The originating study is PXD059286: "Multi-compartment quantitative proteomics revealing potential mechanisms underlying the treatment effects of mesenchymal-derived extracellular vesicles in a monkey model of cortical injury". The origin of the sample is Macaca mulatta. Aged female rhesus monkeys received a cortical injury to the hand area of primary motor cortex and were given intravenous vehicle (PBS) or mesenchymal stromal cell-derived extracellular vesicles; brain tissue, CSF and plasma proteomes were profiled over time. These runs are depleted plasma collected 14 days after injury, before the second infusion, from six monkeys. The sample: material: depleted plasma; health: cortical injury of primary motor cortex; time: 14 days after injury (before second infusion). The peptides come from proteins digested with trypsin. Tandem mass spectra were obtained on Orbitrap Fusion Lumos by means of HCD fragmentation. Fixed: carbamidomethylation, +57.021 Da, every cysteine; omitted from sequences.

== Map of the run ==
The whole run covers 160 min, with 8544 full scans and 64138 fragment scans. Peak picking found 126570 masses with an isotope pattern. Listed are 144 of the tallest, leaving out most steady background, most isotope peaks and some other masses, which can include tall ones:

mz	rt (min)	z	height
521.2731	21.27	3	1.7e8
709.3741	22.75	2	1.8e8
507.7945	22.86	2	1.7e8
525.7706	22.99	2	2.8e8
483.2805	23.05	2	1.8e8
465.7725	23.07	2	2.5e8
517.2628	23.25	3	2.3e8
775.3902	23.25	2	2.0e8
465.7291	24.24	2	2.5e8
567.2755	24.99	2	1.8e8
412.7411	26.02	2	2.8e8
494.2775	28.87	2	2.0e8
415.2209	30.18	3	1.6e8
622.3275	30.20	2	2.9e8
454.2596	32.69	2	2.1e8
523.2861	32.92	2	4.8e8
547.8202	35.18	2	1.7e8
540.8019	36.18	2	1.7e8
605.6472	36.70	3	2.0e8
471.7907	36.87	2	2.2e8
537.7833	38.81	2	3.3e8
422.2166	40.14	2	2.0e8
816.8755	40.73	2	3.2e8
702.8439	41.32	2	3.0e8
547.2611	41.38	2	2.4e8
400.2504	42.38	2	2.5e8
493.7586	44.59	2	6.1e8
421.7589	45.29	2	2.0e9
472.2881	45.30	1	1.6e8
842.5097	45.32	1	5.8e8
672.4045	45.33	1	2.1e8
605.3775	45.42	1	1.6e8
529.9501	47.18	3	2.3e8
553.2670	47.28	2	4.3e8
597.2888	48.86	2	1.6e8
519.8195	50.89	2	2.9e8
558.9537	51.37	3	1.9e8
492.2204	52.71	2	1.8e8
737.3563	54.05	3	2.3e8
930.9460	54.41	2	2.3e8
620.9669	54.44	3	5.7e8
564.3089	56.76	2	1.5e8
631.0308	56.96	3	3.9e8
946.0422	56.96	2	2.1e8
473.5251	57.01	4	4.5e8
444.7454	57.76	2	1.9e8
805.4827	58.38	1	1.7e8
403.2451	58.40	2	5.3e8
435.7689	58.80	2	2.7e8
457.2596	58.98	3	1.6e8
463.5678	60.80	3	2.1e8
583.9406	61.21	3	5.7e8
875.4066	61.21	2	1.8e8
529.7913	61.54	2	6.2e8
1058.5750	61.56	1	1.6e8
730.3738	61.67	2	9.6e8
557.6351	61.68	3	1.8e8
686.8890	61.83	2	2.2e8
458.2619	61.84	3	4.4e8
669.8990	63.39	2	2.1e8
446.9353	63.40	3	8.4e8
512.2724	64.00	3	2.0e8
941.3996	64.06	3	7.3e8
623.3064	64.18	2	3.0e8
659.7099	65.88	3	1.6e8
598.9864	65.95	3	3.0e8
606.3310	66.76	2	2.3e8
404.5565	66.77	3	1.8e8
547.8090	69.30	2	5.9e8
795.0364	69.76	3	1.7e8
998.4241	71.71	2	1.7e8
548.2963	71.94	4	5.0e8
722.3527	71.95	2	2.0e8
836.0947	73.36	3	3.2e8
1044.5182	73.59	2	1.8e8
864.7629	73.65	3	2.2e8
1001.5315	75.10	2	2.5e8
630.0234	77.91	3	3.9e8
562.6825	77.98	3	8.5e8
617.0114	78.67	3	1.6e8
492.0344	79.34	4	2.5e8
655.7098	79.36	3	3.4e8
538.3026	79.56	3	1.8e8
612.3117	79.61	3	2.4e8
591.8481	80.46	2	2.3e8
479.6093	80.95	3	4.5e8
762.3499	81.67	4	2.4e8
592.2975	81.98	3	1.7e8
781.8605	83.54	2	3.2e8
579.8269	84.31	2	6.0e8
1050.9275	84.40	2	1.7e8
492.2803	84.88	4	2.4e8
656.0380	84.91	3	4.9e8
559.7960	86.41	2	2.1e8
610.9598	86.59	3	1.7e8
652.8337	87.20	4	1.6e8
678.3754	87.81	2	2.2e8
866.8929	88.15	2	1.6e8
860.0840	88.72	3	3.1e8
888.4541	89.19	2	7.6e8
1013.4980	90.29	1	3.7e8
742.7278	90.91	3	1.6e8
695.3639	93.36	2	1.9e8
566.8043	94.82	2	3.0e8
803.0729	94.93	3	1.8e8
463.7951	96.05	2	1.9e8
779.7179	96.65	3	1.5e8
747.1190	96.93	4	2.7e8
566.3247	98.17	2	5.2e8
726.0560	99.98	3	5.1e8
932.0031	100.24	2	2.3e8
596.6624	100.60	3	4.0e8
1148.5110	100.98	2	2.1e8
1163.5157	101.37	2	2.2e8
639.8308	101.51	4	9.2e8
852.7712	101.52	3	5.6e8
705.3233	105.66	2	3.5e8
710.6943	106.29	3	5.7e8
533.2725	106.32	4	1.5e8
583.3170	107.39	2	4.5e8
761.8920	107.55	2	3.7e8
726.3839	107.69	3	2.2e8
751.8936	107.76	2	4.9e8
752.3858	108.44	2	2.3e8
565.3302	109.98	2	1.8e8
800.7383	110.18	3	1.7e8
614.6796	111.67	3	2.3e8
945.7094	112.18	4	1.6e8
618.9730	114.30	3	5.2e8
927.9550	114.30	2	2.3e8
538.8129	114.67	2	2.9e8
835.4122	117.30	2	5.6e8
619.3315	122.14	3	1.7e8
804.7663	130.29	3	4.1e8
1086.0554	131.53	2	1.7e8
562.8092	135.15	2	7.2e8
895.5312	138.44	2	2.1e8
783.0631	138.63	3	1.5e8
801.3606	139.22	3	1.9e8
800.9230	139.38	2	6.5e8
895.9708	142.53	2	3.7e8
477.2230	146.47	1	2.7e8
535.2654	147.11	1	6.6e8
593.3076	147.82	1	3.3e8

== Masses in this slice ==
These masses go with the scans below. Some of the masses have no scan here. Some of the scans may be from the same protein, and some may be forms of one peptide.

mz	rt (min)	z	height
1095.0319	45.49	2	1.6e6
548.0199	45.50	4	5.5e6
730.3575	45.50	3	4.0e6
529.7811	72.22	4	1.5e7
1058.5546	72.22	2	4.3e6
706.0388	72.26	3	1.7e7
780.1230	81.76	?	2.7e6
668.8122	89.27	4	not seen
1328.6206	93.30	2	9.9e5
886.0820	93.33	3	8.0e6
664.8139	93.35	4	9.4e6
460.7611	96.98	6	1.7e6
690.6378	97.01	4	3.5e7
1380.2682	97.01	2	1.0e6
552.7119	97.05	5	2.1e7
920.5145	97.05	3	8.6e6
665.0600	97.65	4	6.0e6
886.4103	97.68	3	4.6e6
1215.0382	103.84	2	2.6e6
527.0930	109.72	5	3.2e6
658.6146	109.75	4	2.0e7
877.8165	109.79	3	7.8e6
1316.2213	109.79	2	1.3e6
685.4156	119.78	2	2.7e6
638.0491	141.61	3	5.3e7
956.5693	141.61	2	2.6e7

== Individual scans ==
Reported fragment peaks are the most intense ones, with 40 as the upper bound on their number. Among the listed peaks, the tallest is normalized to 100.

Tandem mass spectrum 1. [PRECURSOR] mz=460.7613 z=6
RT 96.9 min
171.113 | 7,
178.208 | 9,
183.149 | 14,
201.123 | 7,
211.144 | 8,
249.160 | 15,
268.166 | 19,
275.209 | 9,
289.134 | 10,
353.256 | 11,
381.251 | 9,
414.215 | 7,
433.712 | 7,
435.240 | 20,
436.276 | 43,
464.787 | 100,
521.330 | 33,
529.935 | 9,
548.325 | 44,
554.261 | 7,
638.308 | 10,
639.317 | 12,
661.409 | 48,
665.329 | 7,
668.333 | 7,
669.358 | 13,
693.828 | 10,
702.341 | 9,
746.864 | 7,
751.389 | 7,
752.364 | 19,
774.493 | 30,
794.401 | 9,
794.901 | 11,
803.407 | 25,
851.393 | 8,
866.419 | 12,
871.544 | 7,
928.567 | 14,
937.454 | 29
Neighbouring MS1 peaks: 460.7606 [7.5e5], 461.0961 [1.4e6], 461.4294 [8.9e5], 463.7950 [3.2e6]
Ions assigned:
275.209,y2 +KK
435.240,y3 +C
548.325,y4 +I
661.409,y5 +I
774.493,y6 +L
871.544,y7 +P
436.276,y7++
928.567,y8 +G
464.787,y8++
521.330,y9++ +I
414.215,b3 +IYH
638.308,b5 +SH
751.389,b6 +I
866.419,b7 +D
433.712,b7++
937.454,b8 +A
639.317,b11++ +PKD
803.407,b15++
794.401,b15-H2O++
249.160,a2
171.113,internal GL
183.149,internal PL-CO
211.144,internal PL
268.166,internal IGP
289.134,internal CK
381.251,internal LIGP
794.901,b15-H2O++ isotope
Candidate sequences:
* IYHSHIDAPKDIASGLIGPLIICKK [99%]

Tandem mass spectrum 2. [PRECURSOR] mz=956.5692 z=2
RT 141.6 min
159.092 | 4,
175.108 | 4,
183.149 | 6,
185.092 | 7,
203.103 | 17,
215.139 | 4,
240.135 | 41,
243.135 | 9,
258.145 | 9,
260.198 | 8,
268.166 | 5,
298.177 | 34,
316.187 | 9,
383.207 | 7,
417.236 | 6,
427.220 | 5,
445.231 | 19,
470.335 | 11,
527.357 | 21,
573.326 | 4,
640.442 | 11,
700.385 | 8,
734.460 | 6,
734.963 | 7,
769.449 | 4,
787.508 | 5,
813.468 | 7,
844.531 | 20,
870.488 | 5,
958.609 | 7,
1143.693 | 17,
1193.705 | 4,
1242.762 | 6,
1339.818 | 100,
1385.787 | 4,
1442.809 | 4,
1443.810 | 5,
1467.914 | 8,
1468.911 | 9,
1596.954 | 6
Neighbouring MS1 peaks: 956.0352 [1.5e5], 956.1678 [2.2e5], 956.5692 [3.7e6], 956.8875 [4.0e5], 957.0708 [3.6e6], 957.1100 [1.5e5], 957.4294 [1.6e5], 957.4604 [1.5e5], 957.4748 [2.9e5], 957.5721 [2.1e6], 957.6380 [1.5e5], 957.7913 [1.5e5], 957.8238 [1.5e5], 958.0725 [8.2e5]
Ions assigned:
260.198,y2 +IK
470.335,y4 +PI
527.357,y5 +G
640.442,y6 +L
787.508,y7 +F
844.531,y8 +G
1143.693,y10 +WL
1242.762,y11 +V
1339.818,y12 +P
1467.914,y13 +K
734.460,y13++
1596.954,y14 +E
203.103,b2 +TT
316.187,b3 +I
445.231,b4 +E
573.326,b5 +K
769.449,b7 +PV
1385.787,b12
1442.809,b13 +G
185.092,b2-H2O
298.177,b3-H2O
427.220,b4-H2O
175.108,a2
417.236,a4
215.139,internal TI
240.135,internal EK-H2O
243.135,internal IE
258.145,internal EK
268.166,internal LGP
383.207,internal PVW
700.385,internal PVWLGF
159.092,immonium W
734.963,y13++ isotope
1443.810,b13 isotope
1468.911,y13 isotope
Candidate sequences:
* TTIEKPVWLGFLGPIIK [99%]

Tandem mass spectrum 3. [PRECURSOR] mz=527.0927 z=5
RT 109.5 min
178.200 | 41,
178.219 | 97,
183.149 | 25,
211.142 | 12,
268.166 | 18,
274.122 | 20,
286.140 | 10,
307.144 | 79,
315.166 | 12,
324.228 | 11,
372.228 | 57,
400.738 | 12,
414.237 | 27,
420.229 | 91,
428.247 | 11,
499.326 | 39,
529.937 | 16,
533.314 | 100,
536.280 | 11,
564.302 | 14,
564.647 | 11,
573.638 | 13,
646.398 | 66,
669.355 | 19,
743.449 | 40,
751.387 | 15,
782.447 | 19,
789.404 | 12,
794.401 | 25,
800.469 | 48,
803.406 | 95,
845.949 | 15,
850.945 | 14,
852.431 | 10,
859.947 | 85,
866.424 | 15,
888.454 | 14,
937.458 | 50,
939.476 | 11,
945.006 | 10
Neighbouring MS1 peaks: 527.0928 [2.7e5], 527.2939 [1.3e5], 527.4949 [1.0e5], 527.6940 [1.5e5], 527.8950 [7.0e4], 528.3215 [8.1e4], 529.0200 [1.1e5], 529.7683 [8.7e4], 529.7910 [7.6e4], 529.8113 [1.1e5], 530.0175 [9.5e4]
Relative to scan 1, this peptide measures about 128.10 Da lighter. Recurring here: that scan's b6, b7, b8 and b15++. Shifted by that mass: that scan's y3 to 307.144 (y2 here), y4 to 420.229 (y3 here), y5 to 533.314 (y4 here), y6 to 646.398 (y5 here), y7 to 743.449 (y6 here).
Ions assigned:
307.144,y2 +CK
420.229,y3 +I
533.314,y4 +I
646.398,y5 +L
743.449,y6 +P
372.228,y6++
800.469,y7 +G
400.738,y7++
751.387,b6
866.424,b7 +D
937.458,b8 +A
803.406,b15++
859.947,b16++ +L
573.638,b16+++
945.006,b18++ +IG
794.401,b15-H2O++
850.945,b16-H2O++
268.166,internal IGP
274.122,internal IC
324.228,internal PLI
Candidate sequences:
* IYHSHIDAPKDIASGLIGPLIICK [90%]

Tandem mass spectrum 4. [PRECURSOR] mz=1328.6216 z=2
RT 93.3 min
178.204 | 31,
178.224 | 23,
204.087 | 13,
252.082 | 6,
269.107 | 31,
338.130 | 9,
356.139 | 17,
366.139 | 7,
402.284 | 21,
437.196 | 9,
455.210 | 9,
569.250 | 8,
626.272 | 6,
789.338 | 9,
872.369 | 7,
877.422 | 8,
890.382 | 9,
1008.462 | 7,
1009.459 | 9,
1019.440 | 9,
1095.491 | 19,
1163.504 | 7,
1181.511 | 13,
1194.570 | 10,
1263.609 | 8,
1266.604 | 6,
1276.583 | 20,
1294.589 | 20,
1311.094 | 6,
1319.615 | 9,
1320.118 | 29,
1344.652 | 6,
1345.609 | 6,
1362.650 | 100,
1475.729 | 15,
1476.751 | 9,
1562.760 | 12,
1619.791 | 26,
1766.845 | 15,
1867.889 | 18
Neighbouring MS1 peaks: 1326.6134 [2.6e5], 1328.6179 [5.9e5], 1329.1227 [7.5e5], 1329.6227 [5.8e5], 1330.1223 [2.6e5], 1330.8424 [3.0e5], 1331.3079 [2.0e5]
Ions assigned:
402.284,y3 +RVK
877.422,y7
1008.462,y8 +M
1095.491,y9 +S
1362.650,y12 +PGL
1475.729,y13 +L
1562.760,y14 +S
1619.791,y15 +G
1766.845,y16 +F
1867.889,y17 +T
1194.570,y22++
269.107,b2 +MH
356.139,b3 +S
455.210,b4 +V
569.250,b5 +N
626.272,b6 +G
789.338,b7 +Y
890.382,b8 +T
1181.511,b11 +FGS
1294.589,b12 +L
1344.652,y12-H2O
1345.609,y12-NH3
338.130,b3-H2O
437.196,b4-H2O
872.369,b8-H2O
1019.440,b9-H2O
1163.504,b11-H2O
1276.583,b12-H2O
1319.615,precursor-H2O++
1320.118,precursor-NH3++
Candidate sequences:
* MHSVNGYTFGSLPGLSMCAEDRVK [99%]

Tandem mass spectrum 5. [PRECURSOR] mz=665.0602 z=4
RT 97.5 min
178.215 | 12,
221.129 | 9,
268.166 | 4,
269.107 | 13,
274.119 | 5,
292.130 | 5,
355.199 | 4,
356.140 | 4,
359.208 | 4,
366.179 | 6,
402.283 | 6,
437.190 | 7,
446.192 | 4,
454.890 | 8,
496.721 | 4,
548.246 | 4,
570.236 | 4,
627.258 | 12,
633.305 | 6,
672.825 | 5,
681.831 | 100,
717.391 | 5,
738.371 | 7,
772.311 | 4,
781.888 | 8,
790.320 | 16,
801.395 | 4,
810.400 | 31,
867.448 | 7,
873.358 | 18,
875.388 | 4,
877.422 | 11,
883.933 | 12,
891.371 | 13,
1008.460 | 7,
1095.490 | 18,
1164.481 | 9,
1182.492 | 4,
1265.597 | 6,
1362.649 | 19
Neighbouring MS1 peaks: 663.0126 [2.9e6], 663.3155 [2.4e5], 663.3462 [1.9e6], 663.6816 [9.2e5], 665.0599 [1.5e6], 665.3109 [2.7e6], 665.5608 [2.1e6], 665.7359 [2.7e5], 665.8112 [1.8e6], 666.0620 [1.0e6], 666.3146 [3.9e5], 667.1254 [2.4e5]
Compared with scan 4, the neutral mass is about 0.98 Da heavier. Recurring here: scan 4's b2, b3, y3, y7, y8, y9 and y12. Moved by the same mass: that scan's b5 to 570.236, b6 to 627.258, b7 to 790.320, b8 to 891.371, b11 to 1182.492.
Ions assigned:
402.283,y3 +RVK
717.391,y6 +AED
877.422,y7 +C
1008.460,y8 +M
1095.490,y9 +S
548.246,y9++
1265.597,y11 +GL
633.305,y11++
1362.649,y12 +P
681.831,y12++
454.890,y12+++
738.371,y13++ +L
781.888,y14++ +S
810.400,y15++ +G
883.933,y16++ +F
269.107,b2 +MH
356.140,b3 +S
570.236,b5 +VN[Deamidated]
627.258,b6 +G
790.320,b7 +Y
891.371,b8 +T
446.192,b8++
1182.492,b11 +FGS
672.825,y12-H2O++
801.395,y15-H2O++
772.311,b7-H2O
873.358,b8-H2O
1164.481,b11-H2O
268.166,internal LPG
274.119,internal FGS-H2O
292.130,internal FGS
355.199,internal GSLP
Candidate sequences:
* MHSVN[Deamidated]GYTFGSLPGLSMCAEDRVK [98%]

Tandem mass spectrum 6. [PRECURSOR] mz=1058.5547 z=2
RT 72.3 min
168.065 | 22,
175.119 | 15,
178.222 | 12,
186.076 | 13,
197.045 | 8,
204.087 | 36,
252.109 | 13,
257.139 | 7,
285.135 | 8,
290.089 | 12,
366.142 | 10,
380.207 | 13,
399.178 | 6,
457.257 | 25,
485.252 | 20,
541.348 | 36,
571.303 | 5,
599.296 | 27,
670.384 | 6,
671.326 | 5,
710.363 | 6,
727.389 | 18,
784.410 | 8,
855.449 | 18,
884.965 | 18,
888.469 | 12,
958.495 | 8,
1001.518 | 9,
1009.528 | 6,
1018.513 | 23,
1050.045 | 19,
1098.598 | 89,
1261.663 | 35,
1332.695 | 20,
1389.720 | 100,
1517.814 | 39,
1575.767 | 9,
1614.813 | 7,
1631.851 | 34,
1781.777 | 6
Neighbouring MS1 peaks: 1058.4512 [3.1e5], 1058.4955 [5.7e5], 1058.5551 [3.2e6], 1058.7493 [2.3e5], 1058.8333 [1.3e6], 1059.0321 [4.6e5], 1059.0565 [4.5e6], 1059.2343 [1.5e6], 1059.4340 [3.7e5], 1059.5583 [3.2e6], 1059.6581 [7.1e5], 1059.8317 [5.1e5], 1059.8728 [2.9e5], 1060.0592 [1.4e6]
Ions assigned:
175.119,y1 +R
541.348,y5
670.384,y6 +E
888.469,y8 +SM
1098.598,y10 +PL
1261.663,y11 +Y
1332.695,y12 +A
1389.720,y13 +G
1517.814,y14 +K
1631.851,y15 +N
884.965,y16++ +H
958.495,y17++ +F
485.252,b4
599.296,b5 +N
727.389,b6 +K
784.410,b7 +G
855.449,b8 +A
1018.513,b9 +Y
1575.767,b14
1614.813,y15-NH3
710.363,b6-NH3
457.257,a4
571.303,a5
1050.045,precursor-NH3++
252.109,internal HN
257.139,internal FH-CO
285.135,internal FH
380.207,internal HNK
399.178,internal FHN
Candidate sequences:
* VTFHNKGAYPLSMEPIGVR [99%]

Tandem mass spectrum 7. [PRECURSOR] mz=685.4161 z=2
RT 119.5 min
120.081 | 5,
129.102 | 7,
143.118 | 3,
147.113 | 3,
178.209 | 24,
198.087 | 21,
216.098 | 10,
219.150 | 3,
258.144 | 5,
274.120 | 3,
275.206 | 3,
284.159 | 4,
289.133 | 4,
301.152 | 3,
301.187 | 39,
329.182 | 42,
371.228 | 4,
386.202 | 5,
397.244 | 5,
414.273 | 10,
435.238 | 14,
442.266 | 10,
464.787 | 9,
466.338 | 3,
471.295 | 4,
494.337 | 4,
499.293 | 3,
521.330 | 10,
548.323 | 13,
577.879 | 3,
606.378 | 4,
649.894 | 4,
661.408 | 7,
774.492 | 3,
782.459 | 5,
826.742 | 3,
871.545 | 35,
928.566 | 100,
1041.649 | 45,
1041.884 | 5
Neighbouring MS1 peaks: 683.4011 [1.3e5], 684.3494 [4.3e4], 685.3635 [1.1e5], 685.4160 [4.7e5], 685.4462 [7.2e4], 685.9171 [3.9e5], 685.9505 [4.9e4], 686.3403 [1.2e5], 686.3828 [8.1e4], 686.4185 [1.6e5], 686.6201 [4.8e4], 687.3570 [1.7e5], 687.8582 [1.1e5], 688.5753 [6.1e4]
Compared with scan 1, the neutral mass is about 1389.71 Da lighter. The peaks in common include scan 1's y3, y4, y5, y6, y7, y8, y8++ and y9++.
Ions assigned:
147.113,y1 +K
275.206,y2 +K
435.238,y3 +C
548.323,y4 +I
661.408,y5 +I
774.492,y6 +L
871.545,y7 +P
928.566,y8 +G
464.787,y8++
1041.649,y9 +I
521.330,y9++
606.378,y11++ +GL
649.894,y12++ +S
216.098,b3 +ASG
329.182,b4 +L
442.266,b5 +I
499.293,b6 +G
129.102,y1-H2O
198.087,b3-H2O
301.187,a4
414.273,a5
471.295,a6
258.144,internal SGL
274.120,internal IC
289.133,internal CK
371.228,internal SGLI
Candidate sequences:
* ASGLIGPLIICKK [99%]

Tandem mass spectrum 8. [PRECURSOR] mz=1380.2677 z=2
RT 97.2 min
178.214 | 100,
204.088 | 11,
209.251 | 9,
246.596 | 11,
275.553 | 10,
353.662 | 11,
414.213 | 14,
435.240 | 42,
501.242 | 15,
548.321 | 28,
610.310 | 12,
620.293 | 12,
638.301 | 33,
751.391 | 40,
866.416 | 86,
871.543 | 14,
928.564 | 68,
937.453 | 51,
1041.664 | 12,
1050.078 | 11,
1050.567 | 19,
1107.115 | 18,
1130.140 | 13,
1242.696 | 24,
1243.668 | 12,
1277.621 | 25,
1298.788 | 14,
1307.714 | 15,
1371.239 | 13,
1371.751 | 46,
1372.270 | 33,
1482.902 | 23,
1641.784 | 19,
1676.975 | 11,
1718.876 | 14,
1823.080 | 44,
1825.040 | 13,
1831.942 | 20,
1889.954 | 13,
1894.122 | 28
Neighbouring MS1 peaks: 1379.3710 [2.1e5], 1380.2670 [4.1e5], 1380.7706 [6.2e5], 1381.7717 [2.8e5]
The same neutral mass as scan 1, at another charge and at about the same time. Recurring here: scan 1's b5, b6, b7, b8, y3, y4, y7 and y8.
Ions assigned:
435.240,y3 +CKK
548.321,y4 +I
871.543,y7 +PLI
928.564,y8 +G
1041.664,y9 +I
1298.788,y12 +SGL
1482.902,y14 +IA
1823.080,y17 +PKD
1894.122,y18 +A
1130.140,y21++ +HID
414.213,b3 +IYH
501.242,b4 +S
638.301,b5 +H
751.391,b6 +I
866.416,b7 +D
937.453,b8 +A
1277.621,b11 +PKD
1718.876,b16
1831.942,b17 +I
1050.078,b20++ +GPL
620.293,b5-H2O
610.310,a5
1371.239,precursor-H2O++
1371.751,precursor-NH3++
Candidate sequences:
* IYHSHIDAPKDIASGLIGPLIICKK [99%]

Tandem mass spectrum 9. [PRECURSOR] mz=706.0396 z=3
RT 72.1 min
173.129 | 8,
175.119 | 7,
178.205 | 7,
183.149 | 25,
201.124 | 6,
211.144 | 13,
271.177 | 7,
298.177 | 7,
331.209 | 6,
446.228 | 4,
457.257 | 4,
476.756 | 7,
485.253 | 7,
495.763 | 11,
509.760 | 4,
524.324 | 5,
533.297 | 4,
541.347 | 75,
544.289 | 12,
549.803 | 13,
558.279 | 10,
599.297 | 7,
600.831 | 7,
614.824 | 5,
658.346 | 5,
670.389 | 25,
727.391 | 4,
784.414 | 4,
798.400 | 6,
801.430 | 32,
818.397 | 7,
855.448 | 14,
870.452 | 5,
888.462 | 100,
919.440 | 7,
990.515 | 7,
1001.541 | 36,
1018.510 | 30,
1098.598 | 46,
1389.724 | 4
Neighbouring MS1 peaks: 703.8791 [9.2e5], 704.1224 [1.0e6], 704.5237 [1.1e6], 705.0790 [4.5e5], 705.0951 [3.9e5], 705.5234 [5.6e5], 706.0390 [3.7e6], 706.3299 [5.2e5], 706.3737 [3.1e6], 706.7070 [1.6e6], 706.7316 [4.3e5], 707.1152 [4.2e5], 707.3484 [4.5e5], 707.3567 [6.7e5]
The same neutral mass as scan 6, at another charge and at about the same time. Recurring here: scan 6's b8, b9, y1, y5, y6, y8, y10 and y13.
Ions assigned:
175.119,y1 +R
331.209,y3 +GV
541.347,y5 +PI
271.177,y5++
670.389,y6 +E
801.430,y7 +M
888.462,y8 +S
1001.541,y9 +L
1098.598,y10 +P
549.803,y10++
1389.724,y13 +GAY
201.124,b2 +VT
485.253,b4 +FH
599.297,b5 +N
727.391,b6 +K
784.414,b7 +G
855.448,b8 +A
1018.510,b9 +Y
509.760,b9++
614.824,b11++ +PL
658.346,b12++ +S
524.324,y5-NH3
870.452,y8-H2O
173.129,a2
457.257,a4
990.515,a9
183.149,internal PL-CO
211.144,internal PL
298.177,internal PLS
Candidate sequences:
* VTFHNKGAYPLSMEPIGVR [99%]

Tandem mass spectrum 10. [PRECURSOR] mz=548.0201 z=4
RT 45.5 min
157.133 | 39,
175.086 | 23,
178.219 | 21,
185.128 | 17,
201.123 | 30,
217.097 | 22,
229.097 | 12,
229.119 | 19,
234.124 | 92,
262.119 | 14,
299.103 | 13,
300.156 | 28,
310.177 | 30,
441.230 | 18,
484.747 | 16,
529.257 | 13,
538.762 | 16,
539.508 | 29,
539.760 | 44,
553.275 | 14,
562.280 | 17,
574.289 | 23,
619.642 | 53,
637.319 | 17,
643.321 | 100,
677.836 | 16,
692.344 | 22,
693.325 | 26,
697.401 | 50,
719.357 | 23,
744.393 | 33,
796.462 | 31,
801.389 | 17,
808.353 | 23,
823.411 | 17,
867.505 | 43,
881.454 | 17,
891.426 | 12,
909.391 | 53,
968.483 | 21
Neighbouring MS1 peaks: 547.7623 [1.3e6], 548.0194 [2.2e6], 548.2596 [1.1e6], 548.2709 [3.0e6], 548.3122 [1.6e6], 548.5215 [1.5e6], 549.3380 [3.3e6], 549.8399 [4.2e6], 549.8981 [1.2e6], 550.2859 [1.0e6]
Ions assigned:
310.177,y2 +YK
574.289,y4 +TY
744.393,y6 +GI
881.454,y7 +H
441.230,y7++
968.483,y8 +S
484.747,y8++
553.275,y9++ +H
619.642,y15+++
643.321,y16+++ +A
692.344,y17+++ +F
262.119,b2 +NF
234.124,a2
Candidate sequences:
* NFASRPYTFHSHGITYYK [99%]

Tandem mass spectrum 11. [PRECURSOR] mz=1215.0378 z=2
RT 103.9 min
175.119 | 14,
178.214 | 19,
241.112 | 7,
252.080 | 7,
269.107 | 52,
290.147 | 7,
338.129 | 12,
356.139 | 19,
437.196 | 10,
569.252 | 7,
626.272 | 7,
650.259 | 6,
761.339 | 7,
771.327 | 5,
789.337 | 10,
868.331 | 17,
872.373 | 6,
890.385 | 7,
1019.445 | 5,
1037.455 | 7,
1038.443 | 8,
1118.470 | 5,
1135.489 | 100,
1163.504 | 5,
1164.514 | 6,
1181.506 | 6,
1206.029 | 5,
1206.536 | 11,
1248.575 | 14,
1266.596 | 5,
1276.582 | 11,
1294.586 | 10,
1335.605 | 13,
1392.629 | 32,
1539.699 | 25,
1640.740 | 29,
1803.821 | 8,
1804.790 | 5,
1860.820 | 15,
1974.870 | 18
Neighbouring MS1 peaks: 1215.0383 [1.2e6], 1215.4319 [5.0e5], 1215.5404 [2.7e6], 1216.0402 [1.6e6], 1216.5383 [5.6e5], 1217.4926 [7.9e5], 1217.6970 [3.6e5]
Compared with scan 4, this peptide measures about 227.17 Da lighter. Recurring here: scan 4's b2, b3, b5, b6, b7, b8, b11 and b12. Shifted by that mass: that scan's y3 to 175.119 (y1 here), y7 to 650.259 (y5 here), y9 to 868.331 (y7 here), y12 to 1135.489 (y10 here), y13 to 1248.575 (y11 here).
Ions assigned:
175.119,y1 +R
290.147,y2 +D
650.259,y5 +CAE
868.331,y7 +SM
1038.443,y9 +GL
1135.489,y10 +P
1248.575,y11 +L
1335.605,y12 +S
1392.629,y13 +G
1539.699,y14 +F
1640.740,y15 +T
1803.821,y16 +Y
1860.820,y17 +G
1974.870,y18 +N
269.107,b2 +MH
356.139,b3 +S
569.252,b5 +VN
626.272,b6 +G
789.337,b7 +Y
890.385,b8 +T
1037.455,b9 +F
1181.506,b11 +GS
1294.586,b12 +L
1118.470,y10-NH3
338.129,b3-H2O
437.196,b4-H2O
771.327,b7-H2O
872.373,b8-H2O
1019.445,b9-H2O
1163.504,b11-H2O
1276.582,b12-H2O
241.112,a2
761.339,a7
1266.596,a12
1206.029,precursor-H2O++
1206.536,precursor-NH3++
1164.514,b11-H2O isotope
Candidate sequences:
* MHSVNGYTFGSLPGLSMCAEDR [99%]

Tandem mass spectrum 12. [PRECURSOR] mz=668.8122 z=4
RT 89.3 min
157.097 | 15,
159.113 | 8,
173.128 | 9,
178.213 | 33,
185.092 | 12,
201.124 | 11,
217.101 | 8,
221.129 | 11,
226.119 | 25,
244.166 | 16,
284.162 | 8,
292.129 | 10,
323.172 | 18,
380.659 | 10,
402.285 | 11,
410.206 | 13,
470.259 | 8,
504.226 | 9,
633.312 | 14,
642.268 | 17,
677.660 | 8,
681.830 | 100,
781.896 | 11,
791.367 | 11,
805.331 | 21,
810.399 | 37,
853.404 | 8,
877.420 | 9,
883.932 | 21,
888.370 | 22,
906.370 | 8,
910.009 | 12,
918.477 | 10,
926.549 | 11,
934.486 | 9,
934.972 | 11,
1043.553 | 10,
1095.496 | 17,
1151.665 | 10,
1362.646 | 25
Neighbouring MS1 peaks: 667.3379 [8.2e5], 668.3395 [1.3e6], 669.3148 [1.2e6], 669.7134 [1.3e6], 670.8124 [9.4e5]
Relative to scan 4, this peptide measures about 15.99 Da heavier. Recurring here: scan 4's y3, y7, y9 and y12. Moved by the same mass: scan 4's b6 to 642.268, b7 to 805.331, b8 to 906.370.
Ions assigned:
402.285,y3 +RVK
877.420,y7
1095.496,y9 +SM
633.312,y11++ +GL
1362.646,y12 +P
681.830,y12++
781.896,y14++ +SL
810.399,y15++ +G
883.932,y16++ +F
677.660,y18+++ +YT
642.268,b6
805.331,b7 +Y
906.370,b8 +T
888.370,b8-H2O
173.128,internal SL-CO
201.124,internal SL
292.129,internal FGS
Candidate sequences:
* M[Oxidation]HSVNGYTFGSLPGLSMCAEDRVK [90%]

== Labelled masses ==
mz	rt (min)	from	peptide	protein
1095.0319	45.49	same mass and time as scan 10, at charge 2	NFASRPYTFHSHGITYYK	Ceruloplasmin (A0A1D5QT32)
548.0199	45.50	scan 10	NFASRPYTFHSHGITYYK	Ceruloplasmin (A0A1D5QT32)
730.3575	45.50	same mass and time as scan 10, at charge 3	NFASRPYTFHSHGITYYK	Ceruloplasmin (A0A1D5QT32)
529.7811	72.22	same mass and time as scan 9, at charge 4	VTFHNKGAYPLSMEPIGVR	Ceruloplasmin (A0A1D5QT32)
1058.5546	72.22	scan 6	VTFHNKGAYPLSMEPIGVR	Ceruloplasmin (A0A1D5QT32)
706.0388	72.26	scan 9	VTFHNKGAYPLSMEPIGVR	Ceruloplasmin (A0A1D5QT32)
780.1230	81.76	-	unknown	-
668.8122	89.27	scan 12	M[Oxidation]HSVNGYTFGSLPGLSMCAEDRVK	Ceruloplasmin (A0A1D5QT32)
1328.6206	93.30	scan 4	MHSVNGYTFGSLPGLSMCAEDRVK	Ceruloplasmin (A0A1D5QT32)
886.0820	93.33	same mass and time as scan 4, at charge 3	MHSVNGYTFGSLPGLSMCAEDRVK	Ceruloplasmin (A0A1D5QT32)
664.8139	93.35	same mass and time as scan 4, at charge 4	MHSVNGYTFGSLPGLSMCAEDRVK	Ceruloplasmin (A0A1D5QT32)
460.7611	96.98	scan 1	IYHSHIDAPKDIASGLIGPLIICKK	Ceruloplasmin (A0A1D5QT32)
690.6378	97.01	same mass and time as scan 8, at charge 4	IYHSHIDAPKDIASGLIGPLIICKK	Ceruloplasmin (A0A1D5QT32)
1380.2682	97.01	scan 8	IYHSHIDAPKDIASGLIGPLIICKK	Ceruloplasmin (A0A1D5QT32)
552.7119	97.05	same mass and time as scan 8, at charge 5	IYHSHIDAPKDIASGLIGPLIICKK	Ceruloplasmin (A0A1D5QT32)
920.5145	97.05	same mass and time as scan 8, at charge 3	IYHSHIDAPKDIASGLIGPLIICKK	Ceruloplasmin (A0A1D5QT32)
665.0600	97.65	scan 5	MHSVN[Deamidated]GYTFGSLPGLSMCAEDRVK	Ceruloplasmin (A0A1D5QT32)
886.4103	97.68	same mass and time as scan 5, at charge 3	MHSVN[Deamidated]GYTFGSLPGLSMCAEDRVK	Ceruloplasmin (A0A1D5QT32)
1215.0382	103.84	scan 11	MHSVNGYTFGSLPGLSMCAEDR	Ceruloplasmin (A0A1D5QT32)
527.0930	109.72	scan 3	IYHSHIDAPKDIASGLIGPLIICK	Ceruloplasmin (A0A1D5QT32)
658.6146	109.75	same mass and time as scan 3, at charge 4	IYHSHIDAPKDIASGLIGPLIICK	Ceruloplasmin (A0A1D5QT32)
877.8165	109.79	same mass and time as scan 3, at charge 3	IYHSHIDAPKDIASGLIGPLIICK	Ceruloplasmin (A0A1D5QT32)
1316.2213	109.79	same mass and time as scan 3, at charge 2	IYHSHIDAPKDIASGLIGPLIICK	Ceruloplasmin (A0A1D5QT32)
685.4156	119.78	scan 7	ASGLIGPLIICKK	Ceruloplasmin (A0A1D5QT32)
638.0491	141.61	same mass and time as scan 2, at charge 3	TTIEKPVWLGFLGPIIK	Ceruloplasmin (A0A1D5QT32)
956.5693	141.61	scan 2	TTIEKPVWLGFLGPIIK	Ceruloplasmin (A0A1D5QT32)

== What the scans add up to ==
- Scans 1, 2, 3, 4, 5, 6, 7, 8, 9, 10, 11 and 12: 8 peptides of Ceruloplasmin (CP, A0A1D5QT32). These scans cover residues 82-98, 111-128, 178-202, 259-282 and 463-481 of its 1065 residues.